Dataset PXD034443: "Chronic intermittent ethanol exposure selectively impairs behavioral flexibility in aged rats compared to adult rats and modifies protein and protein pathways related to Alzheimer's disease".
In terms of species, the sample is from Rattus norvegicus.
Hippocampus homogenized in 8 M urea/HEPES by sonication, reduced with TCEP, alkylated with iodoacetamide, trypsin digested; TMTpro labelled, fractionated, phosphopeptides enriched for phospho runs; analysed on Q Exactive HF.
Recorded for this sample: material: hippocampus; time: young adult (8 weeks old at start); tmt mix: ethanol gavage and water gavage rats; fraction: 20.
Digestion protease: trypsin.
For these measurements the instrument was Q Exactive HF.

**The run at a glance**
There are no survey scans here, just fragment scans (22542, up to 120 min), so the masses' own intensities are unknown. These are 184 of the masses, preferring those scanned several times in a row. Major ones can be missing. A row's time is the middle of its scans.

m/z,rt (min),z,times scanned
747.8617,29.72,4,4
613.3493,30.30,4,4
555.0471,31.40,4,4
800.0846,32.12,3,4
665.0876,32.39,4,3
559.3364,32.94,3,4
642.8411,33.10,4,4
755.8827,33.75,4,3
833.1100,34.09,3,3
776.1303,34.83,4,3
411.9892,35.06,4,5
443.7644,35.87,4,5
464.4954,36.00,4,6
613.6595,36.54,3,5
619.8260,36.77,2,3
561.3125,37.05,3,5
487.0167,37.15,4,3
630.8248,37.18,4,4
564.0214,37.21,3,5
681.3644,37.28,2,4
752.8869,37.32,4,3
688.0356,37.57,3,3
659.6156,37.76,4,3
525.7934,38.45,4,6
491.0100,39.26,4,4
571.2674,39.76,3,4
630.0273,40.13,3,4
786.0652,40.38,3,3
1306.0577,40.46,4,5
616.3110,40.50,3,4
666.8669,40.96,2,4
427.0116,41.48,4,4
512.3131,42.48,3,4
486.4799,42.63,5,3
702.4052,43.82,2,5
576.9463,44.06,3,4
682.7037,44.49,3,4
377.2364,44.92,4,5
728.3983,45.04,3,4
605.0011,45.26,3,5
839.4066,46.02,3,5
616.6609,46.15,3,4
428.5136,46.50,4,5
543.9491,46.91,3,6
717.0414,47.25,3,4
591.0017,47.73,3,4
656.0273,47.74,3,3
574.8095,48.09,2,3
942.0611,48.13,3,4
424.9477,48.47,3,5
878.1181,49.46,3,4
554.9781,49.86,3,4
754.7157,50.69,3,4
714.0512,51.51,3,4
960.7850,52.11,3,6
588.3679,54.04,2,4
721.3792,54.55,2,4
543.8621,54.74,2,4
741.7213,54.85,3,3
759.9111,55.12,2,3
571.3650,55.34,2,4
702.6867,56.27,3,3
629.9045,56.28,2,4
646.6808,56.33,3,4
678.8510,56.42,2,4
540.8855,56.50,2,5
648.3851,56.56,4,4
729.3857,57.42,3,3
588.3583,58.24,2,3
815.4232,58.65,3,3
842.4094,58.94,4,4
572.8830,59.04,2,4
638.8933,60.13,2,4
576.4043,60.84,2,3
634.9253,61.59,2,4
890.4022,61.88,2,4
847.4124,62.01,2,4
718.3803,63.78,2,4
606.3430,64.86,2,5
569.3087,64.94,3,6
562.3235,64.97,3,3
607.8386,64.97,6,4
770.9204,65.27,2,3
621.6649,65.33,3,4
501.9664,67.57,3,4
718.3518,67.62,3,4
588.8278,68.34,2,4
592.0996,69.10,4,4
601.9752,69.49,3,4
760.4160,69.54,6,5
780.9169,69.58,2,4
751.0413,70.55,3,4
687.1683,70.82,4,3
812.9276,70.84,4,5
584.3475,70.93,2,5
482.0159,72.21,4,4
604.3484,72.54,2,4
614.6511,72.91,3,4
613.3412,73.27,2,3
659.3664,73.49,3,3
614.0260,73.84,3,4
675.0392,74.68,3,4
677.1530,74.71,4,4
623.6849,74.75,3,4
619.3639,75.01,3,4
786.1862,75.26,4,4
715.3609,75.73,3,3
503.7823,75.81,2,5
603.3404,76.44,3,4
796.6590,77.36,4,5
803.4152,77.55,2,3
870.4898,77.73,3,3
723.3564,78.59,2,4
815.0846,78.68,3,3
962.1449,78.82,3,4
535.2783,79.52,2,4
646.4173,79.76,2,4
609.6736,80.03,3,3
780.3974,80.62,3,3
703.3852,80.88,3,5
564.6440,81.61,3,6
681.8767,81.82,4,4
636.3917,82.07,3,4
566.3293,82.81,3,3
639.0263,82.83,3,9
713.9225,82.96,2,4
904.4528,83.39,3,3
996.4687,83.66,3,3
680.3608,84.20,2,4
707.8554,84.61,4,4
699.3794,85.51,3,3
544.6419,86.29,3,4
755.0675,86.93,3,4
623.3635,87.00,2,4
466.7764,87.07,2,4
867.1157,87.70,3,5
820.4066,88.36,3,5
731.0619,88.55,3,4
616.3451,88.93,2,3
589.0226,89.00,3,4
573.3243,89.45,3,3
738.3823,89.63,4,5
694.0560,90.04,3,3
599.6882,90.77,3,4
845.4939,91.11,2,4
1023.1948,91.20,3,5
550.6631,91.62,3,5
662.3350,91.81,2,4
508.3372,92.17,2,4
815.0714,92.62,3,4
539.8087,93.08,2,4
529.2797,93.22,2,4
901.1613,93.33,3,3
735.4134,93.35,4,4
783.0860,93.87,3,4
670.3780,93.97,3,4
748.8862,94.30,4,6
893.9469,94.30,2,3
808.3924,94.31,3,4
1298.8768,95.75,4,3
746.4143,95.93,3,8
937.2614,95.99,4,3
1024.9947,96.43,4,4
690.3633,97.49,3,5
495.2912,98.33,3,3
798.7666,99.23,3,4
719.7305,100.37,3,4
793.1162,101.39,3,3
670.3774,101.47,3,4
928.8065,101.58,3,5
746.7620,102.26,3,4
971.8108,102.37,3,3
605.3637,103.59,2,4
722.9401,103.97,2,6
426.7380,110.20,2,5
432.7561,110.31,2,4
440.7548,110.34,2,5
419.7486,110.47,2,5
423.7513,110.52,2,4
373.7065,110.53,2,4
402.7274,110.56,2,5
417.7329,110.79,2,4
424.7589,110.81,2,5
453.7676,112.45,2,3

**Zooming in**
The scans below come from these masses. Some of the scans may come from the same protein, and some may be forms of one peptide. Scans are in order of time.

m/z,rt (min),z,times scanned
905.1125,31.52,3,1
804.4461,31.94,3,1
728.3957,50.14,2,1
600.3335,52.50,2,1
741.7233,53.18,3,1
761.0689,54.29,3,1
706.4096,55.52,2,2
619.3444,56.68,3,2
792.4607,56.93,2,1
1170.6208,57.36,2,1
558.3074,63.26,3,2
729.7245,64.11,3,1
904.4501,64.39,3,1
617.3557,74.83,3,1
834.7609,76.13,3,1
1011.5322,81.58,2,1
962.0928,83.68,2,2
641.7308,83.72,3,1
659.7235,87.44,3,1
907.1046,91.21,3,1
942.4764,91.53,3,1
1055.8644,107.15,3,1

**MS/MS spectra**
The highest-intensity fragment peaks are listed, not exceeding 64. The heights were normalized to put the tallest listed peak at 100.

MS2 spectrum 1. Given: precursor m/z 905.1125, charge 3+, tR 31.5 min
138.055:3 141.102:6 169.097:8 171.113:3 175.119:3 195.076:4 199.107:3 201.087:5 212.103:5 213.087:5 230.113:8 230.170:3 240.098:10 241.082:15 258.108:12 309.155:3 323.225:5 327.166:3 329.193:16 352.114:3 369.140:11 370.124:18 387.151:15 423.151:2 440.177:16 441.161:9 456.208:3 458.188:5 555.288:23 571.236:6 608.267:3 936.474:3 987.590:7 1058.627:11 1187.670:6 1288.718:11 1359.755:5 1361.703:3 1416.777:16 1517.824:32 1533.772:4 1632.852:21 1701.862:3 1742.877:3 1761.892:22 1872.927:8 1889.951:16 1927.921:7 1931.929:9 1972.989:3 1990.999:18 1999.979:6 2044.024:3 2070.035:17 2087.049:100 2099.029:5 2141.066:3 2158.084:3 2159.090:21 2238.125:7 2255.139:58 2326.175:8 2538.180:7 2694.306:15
Shortlist:
- QEEAPAPTQEDTGATEAK[TMTpro]PEPGR | high, 99%
Explained peaks: 175.119 = y1, 329.193 = y3, 555.288 = y5, 987.590 = y6, 1058.627 = y7, 1187.670 = y8, 1288.718 = y9, 1359.755 = y10, 1416.777 = y11, 1517.824 = y12, 1632.852 = y13, 1761.892 = y14, 1889.951 = y15, 1990.999 = y16, 2159.090 = y18, 258.108 = b2, 387.151 = b3, 458.188 = b4, 1872.927 = y15-NH3, 936.474 = y15-H2O++, 1972.989 = y16-H2O, 2070.035 = y17-H2O, 240.098 = b2-H2O, 241.082 = b2-NH3, 369.140 = b3-H2O, 370.124 = b3-NH3, 440.177 = b4-H2O, 441.161 = b4-NH3, 608.267 = b6-H2O, 230.113 = a2, 141.102 = int. AP-CO, 169.097 = int. AP, 171.113 = int. PT-CO, 199.107 = int. PT, 201.087 = int. EA, 309.155 = int. PTQ-H2O, 327.166 = int. PTQ, 456.208 = int. PTQE, 571.236 = int. PTQED

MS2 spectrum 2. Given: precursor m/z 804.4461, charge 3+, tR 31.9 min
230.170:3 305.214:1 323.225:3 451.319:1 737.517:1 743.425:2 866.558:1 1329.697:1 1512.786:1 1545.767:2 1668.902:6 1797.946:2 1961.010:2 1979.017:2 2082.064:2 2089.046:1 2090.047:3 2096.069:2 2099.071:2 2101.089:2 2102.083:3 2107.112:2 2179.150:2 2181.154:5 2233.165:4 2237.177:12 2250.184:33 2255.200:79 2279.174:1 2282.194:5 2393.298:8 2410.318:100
Shortlist:
- [TMTpro]-K[TMTpro]ESEVSREDEYK[TMTpro] | fairly high, 90%
Explained peaks: 451.319 = y1, 743.425 = y3, 1329.697 = y8, 1545.767 = y10, 737.517 = b1, 866.558 = b2, 1668.902 = b9, 1797.946 = b10, 1961.010 = b11, 305.214 = intact tag

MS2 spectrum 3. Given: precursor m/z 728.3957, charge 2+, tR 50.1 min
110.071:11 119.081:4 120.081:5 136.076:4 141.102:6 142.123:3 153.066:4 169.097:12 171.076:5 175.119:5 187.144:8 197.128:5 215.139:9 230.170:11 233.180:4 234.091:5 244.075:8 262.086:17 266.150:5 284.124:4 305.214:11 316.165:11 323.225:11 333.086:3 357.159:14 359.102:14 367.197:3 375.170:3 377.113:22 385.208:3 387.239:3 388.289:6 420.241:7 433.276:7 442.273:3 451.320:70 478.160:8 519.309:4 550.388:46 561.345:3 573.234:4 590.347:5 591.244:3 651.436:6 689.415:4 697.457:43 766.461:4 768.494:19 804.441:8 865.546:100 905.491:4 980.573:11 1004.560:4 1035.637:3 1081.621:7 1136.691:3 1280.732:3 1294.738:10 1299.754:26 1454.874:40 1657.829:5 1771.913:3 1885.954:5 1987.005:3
Shortlist:
- LTC[Carbamidomethyl]TDPAFVK[TMTpro] | high, 99%
Explained peaks: 451.320 = y1, 550.388 = y2, 697.457 = y3, 768.494 = y4, 865.546 = y5, 433.276 = y5++, 980.573 = y6, 1081.621 = y7, 215.139 = b2, 375.170 = b3, 591.244 = b5, 197.128 = b2-H2O, 357.159 = b3-H2O, 573.234 = b5-H2O, 187.144 = a2, 141.102 = int. PA-CO, 169.097 = int. PA, 234.091 = int. TC[Carbamidomethyl]-CO, 244.075 = int. TC[Carbamidomethyl]-H2O, 262.086 = int. TC[Carbamidomethyl], 284.124 = int. DPA, 316.165 = int. PAF, 359.102 = int. C[Carbamidomethyl]TD-H2O, 377.113 = int. C[Carbamidomethyl]TD, 478.160 = int. TC[Carbamidomethyl]TD, 120.081 = imm F, 305.214 = intact tag

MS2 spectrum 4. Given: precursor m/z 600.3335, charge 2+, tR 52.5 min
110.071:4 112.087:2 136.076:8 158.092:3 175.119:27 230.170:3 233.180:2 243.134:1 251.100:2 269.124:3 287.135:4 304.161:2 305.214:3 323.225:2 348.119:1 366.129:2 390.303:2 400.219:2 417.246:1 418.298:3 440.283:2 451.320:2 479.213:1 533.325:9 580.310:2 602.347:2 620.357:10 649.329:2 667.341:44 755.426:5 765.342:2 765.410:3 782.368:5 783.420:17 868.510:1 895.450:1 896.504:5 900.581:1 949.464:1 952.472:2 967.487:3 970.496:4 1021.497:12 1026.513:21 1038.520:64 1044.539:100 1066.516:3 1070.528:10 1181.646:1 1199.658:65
Shortlist:
- [TMTpro]-IDSYIER | high, 99%
Explained peaks: 175.119 = y1, 304.161 = y2, 417.246 = y3, 580.310 = y4, 667.341 = y5, 782.368 = y6, 418.298 = b1, 533.325 = b2, 620.357 = b3, 783.420 = b4, 896.504 = b5, 158.092 = y1-NH3, 287.135 = y2-NH3, 400.219 = y3-NH3, 649.329 = y5-H2O, 765.342 = y6-NH3, 602.347 = b3-H2O, 765.410 = b4-H2O, 390.303 = a1, 755.426 = a4, 868.510 = a5, 1199.658 = parent, 348.119 = int. DSY-H2O, 366.129 = int. DSY, 479.213 = int. DSYI, 112.087 = imm R-NH3, 136.076 = imm Y, 305.214 = intact tag

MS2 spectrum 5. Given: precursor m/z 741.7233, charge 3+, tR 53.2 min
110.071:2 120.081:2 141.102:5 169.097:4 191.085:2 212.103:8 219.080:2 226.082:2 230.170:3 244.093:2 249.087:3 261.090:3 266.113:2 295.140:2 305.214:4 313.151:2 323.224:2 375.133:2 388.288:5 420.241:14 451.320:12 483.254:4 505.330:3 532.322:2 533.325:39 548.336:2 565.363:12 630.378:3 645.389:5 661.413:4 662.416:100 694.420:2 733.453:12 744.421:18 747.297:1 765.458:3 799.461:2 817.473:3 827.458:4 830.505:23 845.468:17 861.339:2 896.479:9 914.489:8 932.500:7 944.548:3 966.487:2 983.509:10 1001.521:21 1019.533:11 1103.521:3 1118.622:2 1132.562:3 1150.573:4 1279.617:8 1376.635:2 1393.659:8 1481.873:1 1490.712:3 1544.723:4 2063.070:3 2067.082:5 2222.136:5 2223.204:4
Shortlist:
- [TMTpro]-DIPNTSSMENPAPNK[TMTpro] | high, 99%
Explained peaks: 451.320 = y1, 565.363 = y2, 662.416 = y3, 733.453 = y4, 830.505 = y5, 944.548 = y6, 420.241 = b1, 533.325 = b2, 630.378 = b3, 744.421 = b4, 845.468 = b5, 932.500 = b6, 1019.533 = b7, 1150.573 = b8, 1279.617 = b9, 1393.659 = b10, 1490.712 = b11, 548.336 = y2-NH3, 645.389 = y3-NH3, 827.458 = b5-H2O, 914.489 = b6-H2O, 1001.521 = b7-H2O, 1132.562 = b8-H2O, 1376.635 = b10-NH3, 1544.723 = b12-NH3, 505.330 = a2, 817.473 = a5, 141.102 = int. PA-CO, 169.097 = int. PA, 191.085 = int. SM-CO, 212.103 = int. PN, 219.080 = int. SM, 226.082 = int. EN-H2O, 244.093 = int. EN, 261.090 = int. ME, 295.140 = int. PNT-H2O, 313.151 = int. PNT, 375.133 = int. MEN, 305.214 = intact tag

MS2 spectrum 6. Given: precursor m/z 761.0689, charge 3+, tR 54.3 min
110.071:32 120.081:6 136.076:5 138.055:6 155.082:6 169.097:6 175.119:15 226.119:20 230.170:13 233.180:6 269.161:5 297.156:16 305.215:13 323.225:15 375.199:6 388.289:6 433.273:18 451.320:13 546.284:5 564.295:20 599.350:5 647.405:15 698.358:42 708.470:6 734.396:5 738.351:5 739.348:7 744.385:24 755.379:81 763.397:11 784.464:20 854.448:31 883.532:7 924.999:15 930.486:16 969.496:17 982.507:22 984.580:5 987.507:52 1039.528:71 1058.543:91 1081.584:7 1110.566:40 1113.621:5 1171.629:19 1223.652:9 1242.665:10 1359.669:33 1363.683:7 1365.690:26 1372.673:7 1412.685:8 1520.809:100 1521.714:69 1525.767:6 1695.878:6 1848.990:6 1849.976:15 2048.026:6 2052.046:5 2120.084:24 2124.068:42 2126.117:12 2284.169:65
Shortlist:
- [TMTpro]-N[Deamidated]GSPTPAGALAGGAVGPAGGPGSR | fairly high, 85%
- another sequence or form | very low, 15%
Explained peaks: 175.119 = y1, 698.358 = y8, 755.379 = y9, 854.448 = y10, 982.507 = y12, 1039.528 = y13, 1110.566 = y14, 1223.652 = y15, 564.295 = b3, 930.486 = b7, 987.507 = b8, 1058.543 = b9, 1171.629 = b10, 1242.665 = b11, 738.351 = y9-NH3, 546.284 = b3-H2O, 744.385 = b5-H2O, 969.496 = b8-H2O, 155.082 = int. GP, 169.097 = int. PA, 226.119 = int. PAG, 297.156 = int. PAGA, 305.215 = intact tag

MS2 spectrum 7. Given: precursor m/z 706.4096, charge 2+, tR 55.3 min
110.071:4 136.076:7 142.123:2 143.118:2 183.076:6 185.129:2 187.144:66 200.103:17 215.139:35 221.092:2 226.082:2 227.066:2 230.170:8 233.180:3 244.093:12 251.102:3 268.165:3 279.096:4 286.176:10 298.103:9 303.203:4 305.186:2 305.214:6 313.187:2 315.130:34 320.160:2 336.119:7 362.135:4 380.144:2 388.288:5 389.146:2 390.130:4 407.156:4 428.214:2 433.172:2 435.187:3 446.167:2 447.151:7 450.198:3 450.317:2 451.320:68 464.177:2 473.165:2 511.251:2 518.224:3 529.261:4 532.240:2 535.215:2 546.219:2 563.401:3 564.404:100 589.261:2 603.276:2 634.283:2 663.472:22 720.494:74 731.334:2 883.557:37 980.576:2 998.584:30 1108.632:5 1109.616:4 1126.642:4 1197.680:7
Shortlist:
- TIAQDYGVLK[TMTpro] | high, 99%
Explained peaks: 451.320 = y1, 564.404 = y2, 663.472 = y3, 720.494 = y4, 883.557 = y5, 998.584 = y6, 1126.642 = y7, 1197.680 = y8, 215.139 = b2, 286.176 = b3, 529.261 = b5, 980.576 = y6-H2O, 1108.632 = y7-H2O, 1109.616 = y7-NH3, 268.165 = b3-H2O, 511.251 = b5-H2O, 731.334 = b7-H2O, 187.144 = a2, 185.129 = int. IA, 200.103 = int. AQ, 221.092 = int. YG, 244.093 = int. QD, 251.102 = int. DY-CO, 279.096 = int. DY, 313.187 = int. IAQ, 315.130 = int. AQD, 320.160 = int. YGV, 336.119 = int. DYG, 407.156 = int. QDY, 428.214 = int. IAQD, 435.187 = int. DYGV, 464.177 = int. QDYG, 136.076 = imm Y, 305.214 = intact tag

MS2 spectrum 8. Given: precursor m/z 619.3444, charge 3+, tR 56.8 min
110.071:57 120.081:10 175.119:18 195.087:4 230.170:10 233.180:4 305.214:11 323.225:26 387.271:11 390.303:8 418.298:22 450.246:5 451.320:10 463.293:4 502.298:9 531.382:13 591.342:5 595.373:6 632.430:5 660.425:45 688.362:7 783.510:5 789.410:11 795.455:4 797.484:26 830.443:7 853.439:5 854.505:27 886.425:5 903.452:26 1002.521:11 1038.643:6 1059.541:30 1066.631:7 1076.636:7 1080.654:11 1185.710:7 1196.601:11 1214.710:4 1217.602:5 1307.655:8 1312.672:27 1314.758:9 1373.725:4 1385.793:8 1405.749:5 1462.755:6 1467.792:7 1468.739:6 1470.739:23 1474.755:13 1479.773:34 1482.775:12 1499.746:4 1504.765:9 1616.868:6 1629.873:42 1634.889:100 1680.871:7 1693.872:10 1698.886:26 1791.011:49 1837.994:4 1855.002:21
Shortlist:
- [TMTpro]-LIEHGVNTADDLVR | high, 99%
Explained peaks: 175.119 = y1, 387.271 = y3, 502.298 = y4, 688.362 = y6, 789.410 = y7, 903.452 = y8, 1002.521 = y9, 1059.541 = y10, 1196.601 = y11, 418.298 = b1, 531.382 = b2, 660.425 = b3, 797.484 = b4, 854.505 = b5, 886.425 = y8-NH3, 390.303 = a1, 632.430 = a3, 110.071 = imm H, 305.214 = intact tag

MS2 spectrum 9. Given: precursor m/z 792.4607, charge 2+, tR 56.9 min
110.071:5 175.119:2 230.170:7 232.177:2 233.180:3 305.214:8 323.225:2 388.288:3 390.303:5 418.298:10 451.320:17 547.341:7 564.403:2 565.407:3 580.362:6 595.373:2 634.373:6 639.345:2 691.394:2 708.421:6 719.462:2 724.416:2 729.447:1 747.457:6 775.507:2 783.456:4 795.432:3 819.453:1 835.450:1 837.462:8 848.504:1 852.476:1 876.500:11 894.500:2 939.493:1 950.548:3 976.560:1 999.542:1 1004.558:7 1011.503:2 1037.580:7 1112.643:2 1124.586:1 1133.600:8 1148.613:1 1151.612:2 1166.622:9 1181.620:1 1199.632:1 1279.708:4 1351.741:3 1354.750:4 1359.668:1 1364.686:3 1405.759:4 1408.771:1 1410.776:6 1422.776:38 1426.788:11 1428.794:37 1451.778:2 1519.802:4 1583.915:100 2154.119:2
Shortlist:
- [TMTpro]-IESLEQEK[TMTpro] | high, 99%
Explained peaks: 451.320 = y1, 580.362 = y2, 708.421 = y3, 837.462 = y4, 950.548 = y5, 1037.580 = y6, 1166.622 = y7, 418.298 = b1, 547.341 = b2, 634.373 = b3, 747.457 = b4, 876.500 = b5, 1004.558 = b6, 1133.600 = b7, 691.394 = y3-NH3, 819.453 = y4-H2O, 1148.613 = y7-H2O, 729.447 = b4-H2O, 390.303 = a1, 719.462 = a4, 848.504 = a5, 976.560 = a6, 783.456 = parent-H2O++, 1583.915 = parent, 305.214 = intact tag

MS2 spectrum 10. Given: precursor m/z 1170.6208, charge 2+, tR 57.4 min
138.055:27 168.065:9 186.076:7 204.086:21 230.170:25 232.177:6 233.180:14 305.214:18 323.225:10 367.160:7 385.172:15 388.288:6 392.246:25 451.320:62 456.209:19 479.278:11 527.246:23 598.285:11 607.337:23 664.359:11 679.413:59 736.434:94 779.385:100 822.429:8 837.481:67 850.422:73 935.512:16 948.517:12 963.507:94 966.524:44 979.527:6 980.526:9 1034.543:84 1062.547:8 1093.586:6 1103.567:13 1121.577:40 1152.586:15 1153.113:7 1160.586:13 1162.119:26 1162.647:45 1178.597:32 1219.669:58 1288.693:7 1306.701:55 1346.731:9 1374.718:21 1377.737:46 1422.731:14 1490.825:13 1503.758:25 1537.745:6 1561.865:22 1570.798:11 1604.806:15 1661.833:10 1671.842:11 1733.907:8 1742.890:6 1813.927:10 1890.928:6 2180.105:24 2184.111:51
Shortlist:
- [TMTpro]-SSQGDALASGPVETGPMK[TMTpro] | high, 99%
Explained peaks: 451.320 = y1, 679.413 = y3, 736.434 = y4, 837.481 = y5, 966.524 = y6, 1162.647 = y8, 1219.669 = y9, 1306.701 = y10, 1377.737 = y11, 1490.825 = y12, 1561.865 = y13, 1733.907 = y15, 392.246 = b1, 479.278 = b2, 607.337 = b3, 664.359 = b4, 779.385 = b5, 850.422 = b6, 963.507 = b7, 1034.543 = b8, 1121.577 = b9, 1178.597 = b10, 1374.718 = b12, 1503.758 = b13, 1604.806 = b14, 1661.833 = b15, 948.517 = y6-H2O, 1288.693 = y10-H2O, 1103.567 = b9-H2O, 1160.586 = b10-H2O, 822.429 = a6, 935.512 = a7, 1093.586 = a9, 1346.731 = a12, 1162.119 = parent-NH3++, 385.172 = int. ETGP, 305.214 = intact tag

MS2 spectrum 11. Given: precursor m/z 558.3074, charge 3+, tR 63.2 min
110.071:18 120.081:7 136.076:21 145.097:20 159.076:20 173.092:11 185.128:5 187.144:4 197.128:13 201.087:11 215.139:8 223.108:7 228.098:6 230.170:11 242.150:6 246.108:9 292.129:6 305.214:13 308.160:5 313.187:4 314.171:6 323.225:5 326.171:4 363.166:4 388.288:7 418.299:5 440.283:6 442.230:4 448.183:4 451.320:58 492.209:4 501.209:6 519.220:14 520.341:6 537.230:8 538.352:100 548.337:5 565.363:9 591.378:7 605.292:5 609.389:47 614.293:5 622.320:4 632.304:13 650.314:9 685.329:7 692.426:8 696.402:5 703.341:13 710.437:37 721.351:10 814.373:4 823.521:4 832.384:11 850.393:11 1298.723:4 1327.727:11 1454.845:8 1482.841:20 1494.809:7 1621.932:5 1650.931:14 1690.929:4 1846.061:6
Shortlist:
- TGSYGALAEITASK[TMTpro] | high, 99%
Explained peaks: 451.320 = y1, 538.352 = y2, 609.389 = y3, 710.437 = y4, 823.521 = y5, 159.076 = b2, 246.108 = b3, 537.230 = b6, 650.314 = b7, 721.351 = b8, 850.393 = b9, 520.341 = y2-H2O, 591.378 = y3-H2O, 692.426 = y4-H2O, 228.098 = b3-H2O, 448.183 = b5-H2O, 519.220 = b6-H2O, 632.304 = b7-H2O, 703.341 = b8-H2O, 832.384 = b9-H2O, 622.320 = a7, 145.097 = int. TA-CO, 173.092 = int. TA, 185.128 = int. AL, 187.144 = int. IT-CO, 197.128 = int. IT-H2O, 201.087 = int. AE, 215.139 = int. IT, 242.150 = int. GAL, 292.129 = int. YGA, 313.187 = int. GALA, 314.171 = int. LAE, 136.076 = imm Y, 305.214 = intact tag

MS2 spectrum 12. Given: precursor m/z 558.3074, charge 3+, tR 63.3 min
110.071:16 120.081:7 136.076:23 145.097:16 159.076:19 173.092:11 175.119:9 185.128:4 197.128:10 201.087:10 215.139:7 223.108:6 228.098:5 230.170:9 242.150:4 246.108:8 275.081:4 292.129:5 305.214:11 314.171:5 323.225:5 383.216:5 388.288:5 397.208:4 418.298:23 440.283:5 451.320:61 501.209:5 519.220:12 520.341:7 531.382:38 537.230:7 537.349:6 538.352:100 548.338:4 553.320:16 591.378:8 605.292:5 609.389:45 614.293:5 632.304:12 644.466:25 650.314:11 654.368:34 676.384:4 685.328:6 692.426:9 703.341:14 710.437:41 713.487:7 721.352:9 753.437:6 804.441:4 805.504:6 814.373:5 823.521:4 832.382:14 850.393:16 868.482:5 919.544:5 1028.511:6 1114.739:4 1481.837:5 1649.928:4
Same precursor as scan 11 and at about the same time. Recurring here: that scan's b7, b8, b9, y1, y2, y3, y4 and y5.
Shortlist:
- TGSYGALAEITASK[TMTpro] | high, 99%
Explained peaks: 451.320 = y1, 538.352 = y2, 609.389 = y3, 710.437 = y4, 823.521 = y5, 159.076 = b2, 246.108 = b3, 537.230 = b6, 650.314 = b7, 721.352 = b8, 850.393 = b9, 520.341 = y2-H2O, 591.378 = y3-H2O, 692.426 = y4-H2O, 805.504 = y5-H2O, 228.098 = b3-H2O, 519.220 = b6-H2O, 632.304 = b7-H2O, 703.341 = b8-H2O, 832.382 = b9-H2O, 145.097 = int. TA-CO, 173.092 = int. TA, 185.128 = int. AL, 197.128 = int. IT-H2O, 201.087 = int. AE, 215.139 = int. IT, 242.150 = int. GAL, 292.129 = int. YGA, 314.171 = int. LAE, 136.076 = imm Y, 305.214 = intact tag

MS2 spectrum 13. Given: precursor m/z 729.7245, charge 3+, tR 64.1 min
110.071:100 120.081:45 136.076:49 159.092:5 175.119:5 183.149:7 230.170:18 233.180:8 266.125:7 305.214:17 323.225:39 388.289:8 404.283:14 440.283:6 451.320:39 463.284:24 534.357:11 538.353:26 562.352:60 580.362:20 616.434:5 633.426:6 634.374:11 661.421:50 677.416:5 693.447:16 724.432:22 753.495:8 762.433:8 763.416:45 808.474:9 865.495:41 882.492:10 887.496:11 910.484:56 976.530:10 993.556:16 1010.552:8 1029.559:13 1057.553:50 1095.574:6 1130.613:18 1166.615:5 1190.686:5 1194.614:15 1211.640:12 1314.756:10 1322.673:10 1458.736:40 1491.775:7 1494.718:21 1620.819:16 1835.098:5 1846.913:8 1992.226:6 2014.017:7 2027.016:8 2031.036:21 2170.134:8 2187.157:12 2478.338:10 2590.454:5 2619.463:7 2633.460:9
Shortlist:
- [TMTpro]-VTEEFFHQGDIEK[TMTpro] | high, 99%
Explained peaks: 451.320 = y1, 580.362 = y2, 693.447 = y3, 808.474 = y4, 865.495 = y5, 993.556 = y6, 1130.613 = y7, 404.283 = b1, 634.374 = b3, 763.416 = b4, 910.484 = b5, 1057.553 = b6, 1194.614 = b7, 1322.673 = b8, 1494.718 = b10, 562.352 = y2-H2O, 976.530 = y6-NH3, 882.492 = a5, 1029.559 = a6, 1166.615 = a7, 2187.157 = parent, 266.125 = int. HQ, 110.071 = imm H, 120.081 = imm F, 305.214 = intact tag

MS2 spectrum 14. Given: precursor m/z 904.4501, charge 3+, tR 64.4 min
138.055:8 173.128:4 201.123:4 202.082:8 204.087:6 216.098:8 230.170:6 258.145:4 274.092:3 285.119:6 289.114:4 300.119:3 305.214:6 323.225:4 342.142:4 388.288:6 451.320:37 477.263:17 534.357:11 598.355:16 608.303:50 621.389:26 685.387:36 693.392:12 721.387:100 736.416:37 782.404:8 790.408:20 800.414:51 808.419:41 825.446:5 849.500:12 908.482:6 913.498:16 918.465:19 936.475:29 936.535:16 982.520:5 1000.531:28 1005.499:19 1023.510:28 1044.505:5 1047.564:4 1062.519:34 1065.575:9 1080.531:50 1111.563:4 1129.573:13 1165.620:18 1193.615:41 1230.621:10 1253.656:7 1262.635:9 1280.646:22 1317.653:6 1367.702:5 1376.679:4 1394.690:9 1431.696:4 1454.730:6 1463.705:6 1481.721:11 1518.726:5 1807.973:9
Shortlist:
- [TMTpro]-GDMISQSGLSNSTESLDSM[Oxidation]K[TMTpro] | high, 99%
Explained peaks: 451.320 = y1, 598.355 = y2, 685.387 = y3, 800.414 = y4, 913.498 = y5, 1000.531 = y6, 1129.573 = y7, 1230.621 = y8, 1317.653 = y9, 1431.696 = y10, 1518.726 = y11, 477.263 = b2, 608.303 = b3, 721.387 = b4, 808.419 = b5, 936.475 = b6, 1023.510 = b7, 1080.531 = b8, 1193.615 = b9, 1280.646 = b10, 1394.690 = b11, 1481.721 = b12, 534.357 = y2-CH4SO, 621.389 = y3-CH4SO, 736.416 = y4-CH4SO, 782.404 = y4-H2O, 849.500 = y5-CH4SO, 936.535 = y6-CH4SO, 982.520 = y6-H2O, 1065.575 = y7-CH4SO, 1111.563 = y7-H2O, 1253.656 = y9-CH4SO, 1367.702 = y10-CH4SO, 1454.730 = y11-CH4SO, 790.408 = b5-H2O, 918.465 = b6-H2O, 1005.499 = b7-H2O, 1062.519 = b8-H2O, 1262.635 = b10-H2O, 1376.679 = b11-H2O, 1463.705 = b12-H2O, 693.392 = a4, 908.482 = a6, 1165.620 = a9, 173.128 = int. IS-CO, 201.123 = int. IS, 202.082 = int. SN, 216.098 = int. SQ, 258.145 = int. SGL, 289.114 = int. SNS, 305.214 = intact tag

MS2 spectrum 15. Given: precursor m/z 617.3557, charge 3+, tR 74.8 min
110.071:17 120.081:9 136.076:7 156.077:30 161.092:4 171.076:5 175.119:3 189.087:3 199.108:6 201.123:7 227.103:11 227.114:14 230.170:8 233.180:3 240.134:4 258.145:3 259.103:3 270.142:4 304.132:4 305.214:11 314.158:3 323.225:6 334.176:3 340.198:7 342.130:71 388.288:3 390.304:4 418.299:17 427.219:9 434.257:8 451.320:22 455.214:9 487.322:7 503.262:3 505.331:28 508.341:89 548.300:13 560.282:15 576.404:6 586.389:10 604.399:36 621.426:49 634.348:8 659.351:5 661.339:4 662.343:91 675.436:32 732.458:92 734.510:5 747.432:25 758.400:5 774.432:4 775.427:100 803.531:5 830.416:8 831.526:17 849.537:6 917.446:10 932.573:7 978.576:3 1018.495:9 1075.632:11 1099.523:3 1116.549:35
Shortlist:
- [TMTpro]-ENNLPEDILGK[TMTpro] | high, 99%
Explained peaks: 451.320 = y1, 508.341 = y2, 621.426 = y3, 734.510 = y4, 849.537 = y5, 978.576 = y6, 1075.632 = y7, 434.257 = b1, 548.300 = b2, 662.343 = b3, 775.427 = b4, 1116.549 = b7, 604.399 = y3-NH3, 831.526 = y5-H2O, 758.400 = b4-NH3, 1099.523 = b7-NH3, 634.348 = a3, 747.432 = a4, 199.108 = int. PE-CO, 227.103 = int. PE, 342.130 = int. PED, 455.214 = int. LPED, 305.214 = intact tag

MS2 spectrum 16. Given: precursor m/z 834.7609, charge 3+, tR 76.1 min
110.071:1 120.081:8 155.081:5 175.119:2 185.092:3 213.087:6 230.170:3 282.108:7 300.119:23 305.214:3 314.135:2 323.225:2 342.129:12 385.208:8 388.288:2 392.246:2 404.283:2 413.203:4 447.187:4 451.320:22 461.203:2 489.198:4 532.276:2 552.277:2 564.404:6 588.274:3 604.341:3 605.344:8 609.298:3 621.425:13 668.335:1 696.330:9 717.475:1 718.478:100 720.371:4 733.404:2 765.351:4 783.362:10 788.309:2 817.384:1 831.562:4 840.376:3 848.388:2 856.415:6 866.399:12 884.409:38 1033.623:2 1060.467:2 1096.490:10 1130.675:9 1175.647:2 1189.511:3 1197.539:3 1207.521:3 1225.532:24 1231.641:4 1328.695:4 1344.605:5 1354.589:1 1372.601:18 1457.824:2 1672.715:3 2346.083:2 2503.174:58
Shortlist:
- [TMTpro]-SC[Carbamidomethyl]GSSTPDEFPSDIPGIK[TMTpro] | high, 99%
Explained peaks: 451.320 = y1, 564.404 = y2, 621.425 = y3, 718.478 = y4, 831.562 = y5, 1033.623 = y7, 1130.675 = y8, 392.246 = b1, 552.277 = b2, 609.298 = b3, 696.330 = b4, 783.362 = b5, 884.409 = b6, 1096.490 = b8, 1225.532 = b9, 1372.601 = b10, 765.351 = b5-H2O, 866.399 = b6-H2O, 1207.521 = b9-H2O, 1354.589 = b10-H2O, 668.335 = a4, 856.415 = a6, 1197.539 = a9, 1344.605 = a10, 155.081 = int. PG, 185.092 = int. PS, 213.087 = int. PD, 282.108 = int. PSD-H2O, 300.119 = int. PSD, 314.135 = int. TPD, 342.129 = int. PDE, 413.203 = int. PSDI, 447.187 = int. FPSD, 461.203 = int. EFPS, 489.198 = int. PDEF, 120.081 = imm F, 305.214 = intact tag

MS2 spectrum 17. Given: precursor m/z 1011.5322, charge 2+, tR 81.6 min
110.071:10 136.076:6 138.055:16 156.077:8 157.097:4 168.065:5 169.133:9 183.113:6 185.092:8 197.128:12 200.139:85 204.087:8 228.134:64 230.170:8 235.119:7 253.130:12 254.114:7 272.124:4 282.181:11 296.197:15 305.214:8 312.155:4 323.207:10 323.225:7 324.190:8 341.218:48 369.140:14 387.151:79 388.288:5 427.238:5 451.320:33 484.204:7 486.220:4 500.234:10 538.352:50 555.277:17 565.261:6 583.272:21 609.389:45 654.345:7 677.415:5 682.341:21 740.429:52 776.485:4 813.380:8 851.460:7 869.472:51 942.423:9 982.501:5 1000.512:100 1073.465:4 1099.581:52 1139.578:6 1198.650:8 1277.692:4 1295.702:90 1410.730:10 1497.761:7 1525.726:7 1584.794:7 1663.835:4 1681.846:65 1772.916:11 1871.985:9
Shortlist:
- NLLPSSDPVVMEMASK[TMTpro] | high, 99%
Explained peaks: 451.320 = y1, 538.352 = y2, 609.389 = y3, 740.429 = y4, 869.472 = y5, 1000.512 = y6, 1099.581 = y7, 1198.650 = y8, 1295.702 = y9, 1410.730 = y10, 1497.761 = y11, 1584.794 = y12, 1681.846 = y13, 228.134 = b2, 341.218 = b3, 851.460 = y5-H2O, 982.501 = y6-H2O, 1277.692 = y9-H2O, 1663.835 = y13-H2O, 323.207 = b3-H2O, 324.190 = b3-NH3, 200.139 = a2, 157.097 = int. PS-CO, 169.133 = int. PV-CO, 185.092 = int. PS, 197.128 = int. PV, 254.114 = int. PSS-H2O, 272.124 = int. PSS, 296.197 = int. PVV, 312.155 = int. DPV, 387.151 = int. PSSD, 427.238 = int. PVVM, 484.204 = int. PSSDP, 583.272 = int. PSSDPV, 305.214 = intact tag

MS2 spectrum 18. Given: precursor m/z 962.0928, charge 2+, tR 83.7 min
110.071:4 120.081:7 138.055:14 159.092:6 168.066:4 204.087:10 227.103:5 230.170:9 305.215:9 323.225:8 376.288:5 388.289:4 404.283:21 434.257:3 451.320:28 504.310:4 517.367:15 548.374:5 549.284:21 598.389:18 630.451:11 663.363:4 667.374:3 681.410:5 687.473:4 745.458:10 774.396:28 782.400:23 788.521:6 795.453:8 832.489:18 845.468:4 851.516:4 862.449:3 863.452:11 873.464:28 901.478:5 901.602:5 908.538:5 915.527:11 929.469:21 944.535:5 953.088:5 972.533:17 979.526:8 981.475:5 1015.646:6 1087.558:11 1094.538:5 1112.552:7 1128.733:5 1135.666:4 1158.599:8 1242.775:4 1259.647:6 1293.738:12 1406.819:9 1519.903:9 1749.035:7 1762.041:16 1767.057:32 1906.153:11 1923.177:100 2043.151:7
Shortlist:
- [TMTpro]-VILGTLNLNTEK[TMTpro] | high, 99%
Explained peaks: 451.320 = y1, 681.410 = y3, 795.453 = y4, 908.538 = y5, 1135.666 = y7, 1293.738 = y9, 1406.819 = y10, 1519.903 = y11, 404.283 = b1, 517.367 = b2, 630.451 = b3, 687.473 = b4, 788.521 = b5, 901.602 = b6, 1015.646 = b7, 1128.733 = b8, 1242.775 = b9, 376.288 = a1, 953.088 = parent-H2O++, 1923.177 = parent, 305.215 = intact tag

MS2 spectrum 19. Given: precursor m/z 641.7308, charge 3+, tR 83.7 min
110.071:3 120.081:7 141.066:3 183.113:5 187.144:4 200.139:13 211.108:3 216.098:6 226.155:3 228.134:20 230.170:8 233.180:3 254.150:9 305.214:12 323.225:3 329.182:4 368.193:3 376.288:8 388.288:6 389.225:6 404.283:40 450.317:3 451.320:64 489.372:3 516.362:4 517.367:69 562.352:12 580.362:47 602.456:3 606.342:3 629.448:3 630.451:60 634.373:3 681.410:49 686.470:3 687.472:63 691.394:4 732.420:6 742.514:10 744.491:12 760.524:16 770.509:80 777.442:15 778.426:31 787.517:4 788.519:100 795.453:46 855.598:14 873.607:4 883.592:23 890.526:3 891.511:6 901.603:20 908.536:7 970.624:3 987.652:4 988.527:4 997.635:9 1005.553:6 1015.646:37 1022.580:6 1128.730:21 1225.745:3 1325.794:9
Same neutral mass as scan 18, at another charge and at about the same time. Shared peaks include scan 18's b5, b6, b7, b8, y1, y3, y4 and y5.
Shortlist:
- [TMTpro]-VILGTLNLNTEK[TMTpro] | high, 99%
Explained peaks: 451.320 = y1, 580.362 = y2, 681.410 = y3, 795.453 = y4, 908.536 = y5, 1022.580 = y6, 404.283 = b1, 517.367 = b2, 630.451 = b3, 687.472 = b4, 788.519 = b5, 901.603 = b6, 1015.646 = b7, 1128.730 = b8, 562.352 = y2-H2O, 777.442 = y4-H2O, 778.426 = y4-NH3, 389.225 = y4-H2O++, 890.526 = y5-H2O, 891.511 = y5-NH3, 1005.553 = y6-NH3, 770.509 = b5-H2O, 883.592 = b6-H2O, 997.635 = b7-H2O, 1225.745 = b9-NH3, 376.288 = a1, 489.372 = a2, 602.456 = a3, 760.524 = a5, 873.607 = a6, 987.652 = a7, 200.139 = int. LN-CO, 216.098 = int. NT, 228.134 = int. LN, 329.182 = int. TLN, 305.214 = intact tag

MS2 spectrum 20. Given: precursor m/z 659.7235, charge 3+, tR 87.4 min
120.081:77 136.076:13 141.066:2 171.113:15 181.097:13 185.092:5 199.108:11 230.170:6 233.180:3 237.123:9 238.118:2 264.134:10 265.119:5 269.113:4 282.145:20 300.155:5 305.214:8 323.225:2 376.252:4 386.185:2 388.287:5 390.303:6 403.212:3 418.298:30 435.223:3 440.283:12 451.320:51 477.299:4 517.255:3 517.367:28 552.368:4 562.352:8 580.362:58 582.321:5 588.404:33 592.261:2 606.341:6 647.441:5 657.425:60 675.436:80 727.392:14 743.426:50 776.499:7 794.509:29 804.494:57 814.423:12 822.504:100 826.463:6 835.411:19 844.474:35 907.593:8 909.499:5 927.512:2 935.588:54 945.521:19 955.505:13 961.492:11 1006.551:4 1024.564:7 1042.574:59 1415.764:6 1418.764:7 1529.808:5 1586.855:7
Shortlist:
- [TMTpro]-LVASFIPTTYEK[TMTpro] | high, 99%
Explained peaks: 451.320 = y1, 580.362 = y2, 743.426 = y3, 844.474 = y4, 945.521 = y5, 1042.574 = y6, 418.298 = b1, 517.367 = b2, 588.404 = b3, 675.436 = b4, 822.504 = b5, 935.588 = b6, 562.352 = y2-H2O, 826.463 = y4-H2O, 927.512 = y5-H2O, 1024.564 = y6-H2O, 657.425 = b4-H2O, 804.494 = b5-H2O, 390.303 = a1, 647.441 = a4, 794.509 = a5, 907.593 = a6, 171.113 = int. VA, 181.097 = int. PT-H2O, 199.108 = int. PT, 237.123 = int. TY-CO, 265.119 = int. TY, 282.145 = int. PTT-H2O, 300.155 = int. PTT, 592.261 = int. PTTYE, 120.081 = imm F, 136.076 = imm Y, 305.214 = intact tag

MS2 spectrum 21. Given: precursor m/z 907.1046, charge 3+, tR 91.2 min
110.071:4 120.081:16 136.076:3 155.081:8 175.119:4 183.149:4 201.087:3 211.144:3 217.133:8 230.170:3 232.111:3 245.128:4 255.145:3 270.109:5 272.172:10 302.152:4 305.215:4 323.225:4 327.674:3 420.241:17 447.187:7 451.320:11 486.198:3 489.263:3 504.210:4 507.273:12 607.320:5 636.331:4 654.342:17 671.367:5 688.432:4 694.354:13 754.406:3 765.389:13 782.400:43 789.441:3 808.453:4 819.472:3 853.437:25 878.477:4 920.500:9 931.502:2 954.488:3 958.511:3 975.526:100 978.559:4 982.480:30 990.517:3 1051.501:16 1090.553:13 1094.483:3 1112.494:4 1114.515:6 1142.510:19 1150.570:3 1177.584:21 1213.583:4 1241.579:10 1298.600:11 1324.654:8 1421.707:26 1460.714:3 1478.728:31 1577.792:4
Shortlist:
- [TMTpro]-N[Deamidated]SFQAEC[Carbamidomethyl]VGPFSDPLASSTFPR | high, 99%
Explained peaks: 175.119 = y1, 272.172 = y2, 607.320 = y5, 694.354 = y6, 765.389 = y7, 878.477 = y8, 975.526 = y9, 1090.553 = y10, 1177.584 = y11, 1324.654 = y12, 1421.707 = y13, 1478.728 = y14, 1577.792 = y15, 420.241 = b1, 507.273 = b2, 654.342 = b3, 782.400 = b4, 853.437 = b5, 982.480 = b6, 1142.510 = b7, 1241.579 = b8, 1298.600 = b9, 255.145 = y2-NH3, 1460.714 = y14-H2O, 489.263 = b2-H2O, 636.331 = b3-H2O, 754.406 = a4, 954.488 = a6, 1114.515 = a7, 1213.583 = a8, 155.081 = int. GP, 183.149 = int. PL-CO, 201.087 = int. AE, 211.144 = int. PL, 217.133 = int. PF-CO, 245.128 = int. PF, 302.152 = int. GPF, 447.187 = int. PFSD, 120.081 = imm F, 305.215 = intact tag

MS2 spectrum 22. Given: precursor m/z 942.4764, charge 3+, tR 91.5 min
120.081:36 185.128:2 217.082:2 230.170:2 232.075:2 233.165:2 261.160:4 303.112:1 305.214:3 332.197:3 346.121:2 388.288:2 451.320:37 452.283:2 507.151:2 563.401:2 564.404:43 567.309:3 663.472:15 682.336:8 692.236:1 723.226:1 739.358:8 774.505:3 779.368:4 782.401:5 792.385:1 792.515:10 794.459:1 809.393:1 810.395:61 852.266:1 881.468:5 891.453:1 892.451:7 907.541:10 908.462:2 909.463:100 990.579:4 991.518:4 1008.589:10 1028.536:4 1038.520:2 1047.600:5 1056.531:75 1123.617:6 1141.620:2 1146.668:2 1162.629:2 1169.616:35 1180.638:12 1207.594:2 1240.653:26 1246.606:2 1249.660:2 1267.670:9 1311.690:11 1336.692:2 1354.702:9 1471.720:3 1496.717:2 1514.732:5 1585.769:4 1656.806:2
Shortlist:
- [TMTpro]-FDDGAVFLAAC[Carbamidomethyl]SSGDTDEVLK[TMTpro] | high, 99%
Explained peaks: 451.320 = y1, 564.404 = y2, 663.472 = y3, 792.515 = y4, 907.541 = y5, 1008.589 = y6, 1123.617 = y7, 1180.638 = y8, 1267.670 = y9, 1354.702 = y10, 1514.732 = y11, 1585.769 = y12, 1656.806 = y13, 452.283 = b1, 567.309 = b2, 682.336 = b3, 739.358 = b4, 810.395 = b5, 909.463 = b6, 1056.531 = b7, 1169.616 = b8, 1240.653 = b9, 1311.690 = b10, 1471.720 = b11, 774.505 = y4-H2O, 990.579 = y6-H2O, 1162.629 = y8-H2O, 1249.660 = y9-H2O, 1336.692 = y10-H2O, 1496.717 = y11-H2O, 792.385 = b5-H2O, 891.453 = b6-H2O, 1038.520 = b7-H2O, 782.401 = a5, 881.468 = a6, 1028.536 = a7, 1141.620 = a8, 185.128 = int. LA, 217.082 = int. DT, 232.075 = int. AC[Carbamidomethyl], 233.165 = int. FL-CO, 261.160 = int. FL, 303.112 = int. AAC[Carbamidomethyl], 332.197 = int. FLA, 120.081 = imm F, 305.214 = intact tag
Likely interfering peptide: [TMTpro]-GGC[Carbamidomethyl]EAIVDTGTSLLVGPVDEVK[TMTpro] (3+), giving 779.368 = b5, 794.459 = y4, 892.451 = b6, 991.518 = b7, 1047.600 = y7, 1146.668 = y8, 1207.594 = b9

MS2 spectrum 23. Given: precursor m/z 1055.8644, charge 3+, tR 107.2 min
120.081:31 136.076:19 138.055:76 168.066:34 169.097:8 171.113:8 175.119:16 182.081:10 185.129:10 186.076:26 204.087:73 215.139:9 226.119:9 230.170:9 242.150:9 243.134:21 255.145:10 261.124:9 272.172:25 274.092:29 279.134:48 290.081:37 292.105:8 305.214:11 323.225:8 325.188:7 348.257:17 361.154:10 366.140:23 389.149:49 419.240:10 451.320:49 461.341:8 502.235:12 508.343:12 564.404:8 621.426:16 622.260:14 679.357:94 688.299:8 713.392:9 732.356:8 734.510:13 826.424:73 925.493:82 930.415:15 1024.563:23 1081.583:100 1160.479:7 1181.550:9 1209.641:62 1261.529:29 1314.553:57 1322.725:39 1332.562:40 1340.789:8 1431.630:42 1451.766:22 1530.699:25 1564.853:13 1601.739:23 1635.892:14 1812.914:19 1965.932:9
Shortlist:
- C[Carbamidomethyl]EVIEGLEDDTAVVALELQGVVFPYFPR | high, 99%
Explained peaks: 175.119 = y1, 272.172 = y2, 419.240 = y3, 679.357 = y5, 826.424 = y6, 925.493 = y7, 1024.563 = y8, 1081.583 = y9, 1209.641 = y10, 1322.725 = y11, 1451.766 = y12, 1564.853 = y13, 1635.892 = y14, 290.081 = b2, 389.149 = b3, 502.235 = b4, 688.299 = b6, 930.415 = b8, 1160.479 = b10, 1261.529 = b11, 1332.562 = b12, 1431.630 = b13, 1530.699 = b14, 1601.739 = b15, 255.145 = y2-NH3, 1314.553 = b12-H2O, 361.154 = a3, 171.113 = int. GL, 185.129 = int. AL, 215.139 = int. IE-CO, 242.150 = int. LQ, 243.134 = int. IE, 261.124 = int. PY, 120.081 = imm F, 136.076 = imm Y

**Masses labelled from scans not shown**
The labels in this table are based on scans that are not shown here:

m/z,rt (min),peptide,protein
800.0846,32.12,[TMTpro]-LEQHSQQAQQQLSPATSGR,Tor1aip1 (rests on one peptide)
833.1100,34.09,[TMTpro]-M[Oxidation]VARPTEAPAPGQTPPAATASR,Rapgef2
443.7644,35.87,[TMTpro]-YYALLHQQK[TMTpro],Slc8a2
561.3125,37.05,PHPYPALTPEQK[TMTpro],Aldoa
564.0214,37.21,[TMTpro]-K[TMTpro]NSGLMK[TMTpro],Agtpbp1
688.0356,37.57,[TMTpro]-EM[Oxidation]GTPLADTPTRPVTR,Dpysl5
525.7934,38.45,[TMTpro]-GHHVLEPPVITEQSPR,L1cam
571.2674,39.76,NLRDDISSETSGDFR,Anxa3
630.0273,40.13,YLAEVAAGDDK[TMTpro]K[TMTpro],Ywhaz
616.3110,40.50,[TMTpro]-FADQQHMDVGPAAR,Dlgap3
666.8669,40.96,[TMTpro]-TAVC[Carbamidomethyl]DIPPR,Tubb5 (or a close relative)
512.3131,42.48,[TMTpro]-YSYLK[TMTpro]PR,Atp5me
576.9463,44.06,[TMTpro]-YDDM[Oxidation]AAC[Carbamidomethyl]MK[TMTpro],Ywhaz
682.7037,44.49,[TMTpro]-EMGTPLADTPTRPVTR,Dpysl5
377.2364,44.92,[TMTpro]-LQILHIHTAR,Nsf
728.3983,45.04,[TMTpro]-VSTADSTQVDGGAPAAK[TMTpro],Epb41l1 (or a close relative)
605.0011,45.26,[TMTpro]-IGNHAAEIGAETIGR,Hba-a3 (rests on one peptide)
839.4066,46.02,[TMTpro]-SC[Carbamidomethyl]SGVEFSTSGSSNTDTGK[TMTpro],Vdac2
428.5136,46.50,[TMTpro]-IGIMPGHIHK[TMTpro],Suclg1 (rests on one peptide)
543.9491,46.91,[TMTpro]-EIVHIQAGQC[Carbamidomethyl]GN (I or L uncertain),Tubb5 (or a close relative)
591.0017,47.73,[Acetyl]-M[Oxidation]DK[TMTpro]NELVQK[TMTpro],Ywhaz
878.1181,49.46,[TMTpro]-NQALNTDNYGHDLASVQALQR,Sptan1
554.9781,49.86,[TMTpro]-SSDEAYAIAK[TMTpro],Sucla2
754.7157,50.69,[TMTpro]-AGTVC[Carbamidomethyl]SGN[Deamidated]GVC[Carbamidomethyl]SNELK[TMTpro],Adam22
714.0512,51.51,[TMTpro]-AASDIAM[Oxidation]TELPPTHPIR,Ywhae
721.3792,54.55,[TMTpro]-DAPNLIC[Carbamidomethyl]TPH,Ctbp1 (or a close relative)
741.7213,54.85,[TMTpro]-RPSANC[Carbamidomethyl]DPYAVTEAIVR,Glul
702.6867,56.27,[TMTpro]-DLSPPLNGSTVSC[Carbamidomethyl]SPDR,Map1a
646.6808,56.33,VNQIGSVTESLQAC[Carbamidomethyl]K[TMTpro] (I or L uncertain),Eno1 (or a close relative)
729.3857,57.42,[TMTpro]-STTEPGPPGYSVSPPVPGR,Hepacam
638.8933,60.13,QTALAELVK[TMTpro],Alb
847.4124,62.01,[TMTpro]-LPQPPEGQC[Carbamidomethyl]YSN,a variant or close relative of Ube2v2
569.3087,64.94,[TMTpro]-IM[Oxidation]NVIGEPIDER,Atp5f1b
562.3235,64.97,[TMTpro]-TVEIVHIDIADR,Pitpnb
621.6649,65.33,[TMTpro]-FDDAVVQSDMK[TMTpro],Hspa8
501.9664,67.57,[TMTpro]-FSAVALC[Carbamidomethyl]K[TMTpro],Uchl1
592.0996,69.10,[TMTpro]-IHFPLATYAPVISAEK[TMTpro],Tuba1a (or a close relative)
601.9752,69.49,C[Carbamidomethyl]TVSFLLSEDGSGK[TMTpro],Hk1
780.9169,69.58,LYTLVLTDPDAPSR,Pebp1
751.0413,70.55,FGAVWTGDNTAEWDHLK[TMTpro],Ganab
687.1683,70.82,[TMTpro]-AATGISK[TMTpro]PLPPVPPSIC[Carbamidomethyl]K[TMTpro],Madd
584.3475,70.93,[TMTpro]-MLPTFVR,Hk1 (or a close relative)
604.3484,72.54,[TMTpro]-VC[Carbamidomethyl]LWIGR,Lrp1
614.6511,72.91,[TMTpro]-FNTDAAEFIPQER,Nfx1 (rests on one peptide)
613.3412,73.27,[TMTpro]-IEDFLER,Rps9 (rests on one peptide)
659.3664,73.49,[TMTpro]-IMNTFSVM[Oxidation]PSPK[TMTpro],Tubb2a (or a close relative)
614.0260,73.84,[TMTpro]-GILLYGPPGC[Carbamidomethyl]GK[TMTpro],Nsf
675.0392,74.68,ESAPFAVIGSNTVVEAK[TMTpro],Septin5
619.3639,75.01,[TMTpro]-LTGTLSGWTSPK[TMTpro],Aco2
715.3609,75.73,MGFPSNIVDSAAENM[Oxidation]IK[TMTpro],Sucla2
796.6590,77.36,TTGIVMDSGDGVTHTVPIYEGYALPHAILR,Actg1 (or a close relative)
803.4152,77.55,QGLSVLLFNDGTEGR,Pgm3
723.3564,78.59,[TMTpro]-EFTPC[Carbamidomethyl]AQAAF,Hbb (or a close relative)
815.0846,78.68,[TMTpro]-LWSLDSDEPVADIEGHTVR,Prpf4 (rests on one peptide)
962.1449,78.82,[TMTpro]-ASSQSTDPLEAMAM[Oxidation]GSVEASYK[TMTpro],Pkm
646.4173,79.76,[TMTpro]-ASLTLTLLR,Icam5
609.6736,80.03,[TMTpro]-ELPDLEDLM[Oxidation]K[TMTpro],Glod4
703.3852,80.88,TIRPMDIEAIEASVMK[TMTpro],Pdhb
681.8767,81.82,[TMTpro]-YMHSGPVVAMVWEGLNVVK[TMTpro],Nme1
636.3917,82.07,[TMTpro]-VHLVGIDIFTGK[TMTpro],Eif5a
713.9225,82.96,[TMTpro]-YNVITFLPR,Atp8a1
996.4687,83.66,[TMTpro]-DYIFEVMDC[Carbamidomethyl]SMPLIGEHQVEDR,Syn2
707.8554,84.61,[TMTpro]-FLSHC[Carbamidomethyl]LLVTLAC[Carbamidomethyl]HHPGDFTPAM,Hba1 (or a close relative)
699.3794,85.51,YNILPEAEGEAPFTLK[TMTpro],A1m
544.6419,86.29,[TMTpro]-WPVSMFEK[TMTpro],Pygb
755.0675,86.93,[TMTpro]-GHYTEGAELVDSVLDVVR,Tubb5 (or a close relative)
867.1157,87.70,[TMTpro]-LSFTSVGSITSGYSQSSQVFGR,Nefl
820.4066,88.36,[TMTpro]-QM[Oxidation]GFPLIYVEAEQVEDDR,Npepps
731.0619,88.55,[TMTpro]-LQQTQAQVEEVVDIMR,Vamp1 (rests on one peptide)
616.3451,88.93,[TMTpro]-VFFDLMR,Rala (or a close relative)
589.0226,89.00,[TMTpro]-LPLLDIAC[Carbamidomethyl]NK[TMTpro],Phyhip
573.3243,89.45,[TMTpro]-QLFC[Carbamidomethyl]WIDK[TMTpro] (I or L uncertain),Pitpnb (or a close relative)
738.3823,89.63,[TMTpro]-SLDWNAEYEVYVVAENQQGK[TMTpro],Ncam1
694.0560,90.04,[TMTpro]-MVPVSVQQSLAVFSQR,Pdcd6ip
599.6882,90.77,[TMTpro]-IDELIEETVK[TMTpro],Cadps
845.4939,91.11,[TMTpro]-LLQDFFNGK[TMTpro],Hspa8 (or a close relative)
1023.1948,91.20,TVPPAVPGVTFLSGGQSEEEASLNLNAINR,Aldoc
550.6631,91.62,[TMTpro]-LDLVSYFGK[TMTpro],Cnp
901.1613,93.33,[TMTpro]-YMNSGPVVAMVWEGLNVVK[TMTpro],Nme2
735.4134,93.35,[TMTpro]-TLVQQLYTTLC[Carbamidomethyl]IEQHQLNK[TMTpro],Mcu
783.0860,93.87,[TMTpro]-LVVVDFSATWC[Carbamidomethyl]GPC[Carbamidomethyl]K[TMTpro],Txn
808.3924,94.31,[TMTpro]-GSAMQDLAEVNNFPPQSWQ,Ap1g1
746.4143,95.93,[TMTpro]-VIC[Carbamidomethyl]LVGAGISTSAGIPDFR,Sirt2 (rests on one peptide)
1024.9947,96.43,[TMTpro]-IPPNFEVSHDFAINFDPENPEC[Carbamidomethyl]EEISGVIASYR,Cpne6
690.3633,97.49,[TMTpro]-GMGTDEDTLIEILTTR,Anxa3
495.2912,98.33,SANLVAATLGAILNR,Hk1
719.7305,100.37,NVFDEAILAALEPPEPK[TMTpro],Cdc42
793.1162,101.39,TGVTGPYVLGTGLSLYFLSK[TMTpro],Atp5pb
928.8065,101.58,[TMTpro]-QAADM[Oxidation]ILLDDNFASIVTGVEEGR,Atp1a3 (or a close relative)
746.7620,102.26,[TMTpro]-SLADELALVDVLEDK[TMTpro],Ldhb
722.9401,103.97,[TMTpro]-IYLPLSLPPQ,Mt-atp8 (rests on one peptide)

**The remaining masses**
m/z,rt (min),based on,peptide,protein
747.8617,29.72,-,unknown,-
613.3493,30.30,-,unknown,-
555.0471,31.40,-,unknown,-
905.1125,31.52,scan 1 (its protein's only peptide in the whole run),QEEAPAPTQEDTGATEAK[TMTpro]PEPGR,Wnk2 (rests on one peptide)
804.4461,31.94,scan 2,[TMTpro]-K[TMTpro]ESEVSREDEYK[TMTpro],Ppp1r12a
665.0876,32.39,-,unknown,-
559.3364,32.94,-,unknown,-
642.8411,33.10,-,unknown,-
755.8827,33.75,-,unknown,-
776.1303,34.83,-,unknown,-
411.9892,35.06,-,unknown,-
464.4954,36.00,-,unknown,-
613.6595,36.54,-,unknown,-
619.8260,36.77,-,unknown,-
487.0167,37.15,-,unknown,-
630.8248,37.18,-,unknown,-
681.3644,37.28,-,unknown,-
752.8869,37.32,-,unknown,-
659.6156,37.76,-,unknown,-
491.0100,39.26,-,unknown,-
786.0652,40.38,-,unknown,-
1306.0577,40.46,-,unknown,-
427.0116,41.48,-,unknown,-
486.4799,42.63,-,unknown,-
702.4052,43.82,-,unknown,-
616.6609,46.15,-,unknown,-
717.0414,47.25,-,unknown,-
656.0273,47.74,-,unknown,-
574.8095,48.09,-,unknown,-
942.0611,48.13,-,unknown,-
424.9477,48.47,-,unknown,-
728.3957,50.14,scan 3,LTC[Carbamidomethyl]TDPAFVK[TMTpro],Kit
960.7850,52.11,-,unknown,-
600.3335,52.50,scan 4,[TMTpro]-IDSYIER,Kit
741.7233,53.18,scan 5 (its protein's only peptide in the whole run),[TMTpro]-DIPNTSSMENPAPNK[TMTpro],Adgrb3 (rests on one peptide)
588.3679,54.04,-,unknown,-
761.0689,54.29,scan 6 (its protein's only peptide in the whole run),[TMTpro]-N[Deamidated]GSPTPAGALAGGAVGPAGGPGSR,Fam117b (rests on one peptide)
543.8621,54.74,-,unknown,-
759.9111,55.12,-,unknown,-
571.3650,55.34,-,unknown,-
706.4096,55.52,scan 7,TIAQDYGVLK[TMTpro],Prdx1
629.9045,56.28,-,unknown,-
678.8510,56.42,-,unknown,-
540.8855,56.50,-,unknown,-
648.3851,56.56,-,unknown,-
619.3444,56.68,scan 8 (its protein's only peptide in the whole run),[TMTpro]-LIEHGVNTADDLVR,Crlf3 (rests on one peptide)
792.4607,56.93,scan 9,[TMTpro]-IESLEQEK[TMTpro],Ppp1r12a
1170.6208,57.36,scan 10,[TMTpro]-SSQGDALASGPVETGPMK[TMTpro],Mtor
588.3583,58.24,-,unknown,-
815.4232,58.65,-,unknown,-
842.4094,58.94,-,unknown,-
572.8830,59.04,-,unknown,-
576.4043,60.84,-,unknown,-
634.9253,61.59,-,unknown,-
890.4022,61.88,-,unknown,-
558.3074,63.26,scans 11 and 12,TGSYGALAEITASK[TMTpro],Ppp1r12a
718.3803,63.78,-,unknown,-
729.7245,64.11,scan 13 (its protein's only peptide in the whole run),[TMTpro]-VTEEFFHQGDIEK[TMTpro],Pde7a (rests on one peptide)
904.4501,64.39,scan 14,[TMTpro]-GDMISQSGLSNSTESLDSM[Oxidation]K[TMTpro],Dlgap1
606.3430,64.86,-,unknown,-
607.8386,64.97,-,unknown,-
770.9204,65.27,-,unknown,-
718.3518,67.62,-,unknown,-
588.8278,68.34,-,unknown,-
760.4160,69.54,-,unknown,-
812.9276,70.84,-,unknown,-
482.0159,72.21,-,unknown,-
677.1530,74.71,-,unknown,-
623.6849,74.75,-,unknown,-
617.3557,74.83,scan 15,[TMTpro]-ENNLPEDILGK[TMTpro],Dlgap1
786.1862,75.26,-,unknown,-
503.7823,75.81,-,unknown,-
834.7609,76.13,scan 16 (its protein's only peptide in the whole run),[TMTpro]-SC[Carbamidomethyl]GSSTPDEFPSDIPGIK[TMTpro],Eif2s3y (rests on one peptide)
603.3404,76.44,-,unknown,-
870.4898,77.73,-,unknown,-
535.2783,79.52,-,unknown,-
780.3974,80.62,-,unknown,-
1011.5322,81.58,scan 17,NLLPSSDPVVMEMASK[TMTpro],Mtor
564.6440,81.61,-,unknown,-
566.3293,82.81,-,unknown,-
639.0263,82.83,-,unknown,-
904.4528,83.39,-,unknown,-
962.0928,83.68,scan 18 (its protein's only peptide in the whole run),[TMTpro]-VILGTLNLNTEK[TMTpro],Mia3 (rests on one peptide)
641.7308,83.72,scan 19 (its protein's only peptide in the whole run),[TMTpro]-VILGTLNLNTEK[TMTpro],Mia3 (rests on one peptide)
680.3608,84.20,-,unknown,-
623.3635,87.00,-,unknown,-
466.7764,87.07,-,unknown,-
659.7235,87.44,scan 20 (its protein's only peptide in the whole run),[TMTpro]-LVASFIPTTYEK[TMTpro],Smpd3 (rests on one peptide)
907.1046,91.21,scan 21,[TMTpro]-N[Deamidated]SFQAEC[Carbamidomethyl]VGPFSDPLASSTFPR,Dlgap1
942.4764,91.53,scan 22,[TMTpro]-FDDGAVFLAAC[Carbamidomethyl]SSGDTDEVLK[TMTpro],Ppp1r12a
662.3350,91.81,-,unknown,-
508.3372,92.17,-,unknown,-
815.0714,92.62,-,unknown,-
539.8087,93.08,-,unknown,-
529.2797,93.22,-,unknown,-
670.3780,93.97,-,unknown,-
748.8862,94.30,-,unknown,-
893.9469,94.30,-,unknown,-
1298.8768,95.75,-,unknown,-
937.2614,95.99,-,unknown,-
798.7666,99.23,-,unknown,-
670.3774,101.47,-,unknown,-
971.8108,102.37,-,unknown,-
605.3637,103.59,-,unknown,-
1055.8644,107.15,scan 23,C[Carbamidomethyl]EVIEGLEDDTAVVALELQGVVFPYFPR,Hapln1
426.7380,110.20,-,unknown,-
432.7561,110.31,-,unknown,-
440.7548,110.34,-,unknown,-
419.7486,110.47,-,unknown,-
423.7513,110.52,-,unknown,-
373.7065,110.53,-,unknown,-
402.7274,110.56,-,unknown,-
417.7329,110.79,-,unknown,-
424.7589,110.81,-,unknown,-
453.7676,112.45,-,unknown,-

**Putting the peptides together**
- Scans 2, 9, 11, 12 and 22: 4 peptides of Protein phosphatase 1 regulatory subunit 12A (Ppp1r12a, Q10728). These scans cover residues 38-58, 334-341, 443-456 and 745-756 of its 1032 residues.
- Scans 3 and 4: 2 peptides of Mast/stem cell growth factor receptor (Kit, Q63116). These scans cover residues 56-65 and 745-751 of its 978 residues.
- Scans 10 and 17: 2 peptides of Serine/threonine-protein kinase mTOR (Mtor, P42346). These scans cover residues 113-128 and 1239-1256 of its 2549 residues.
- Scans 14, 15 and 21: 3 peptides of Disks large-associated protein 1 (Dlgap1, P97836). These scans cover residues 51-72, 594-613 and 835-845 of its 992 residues.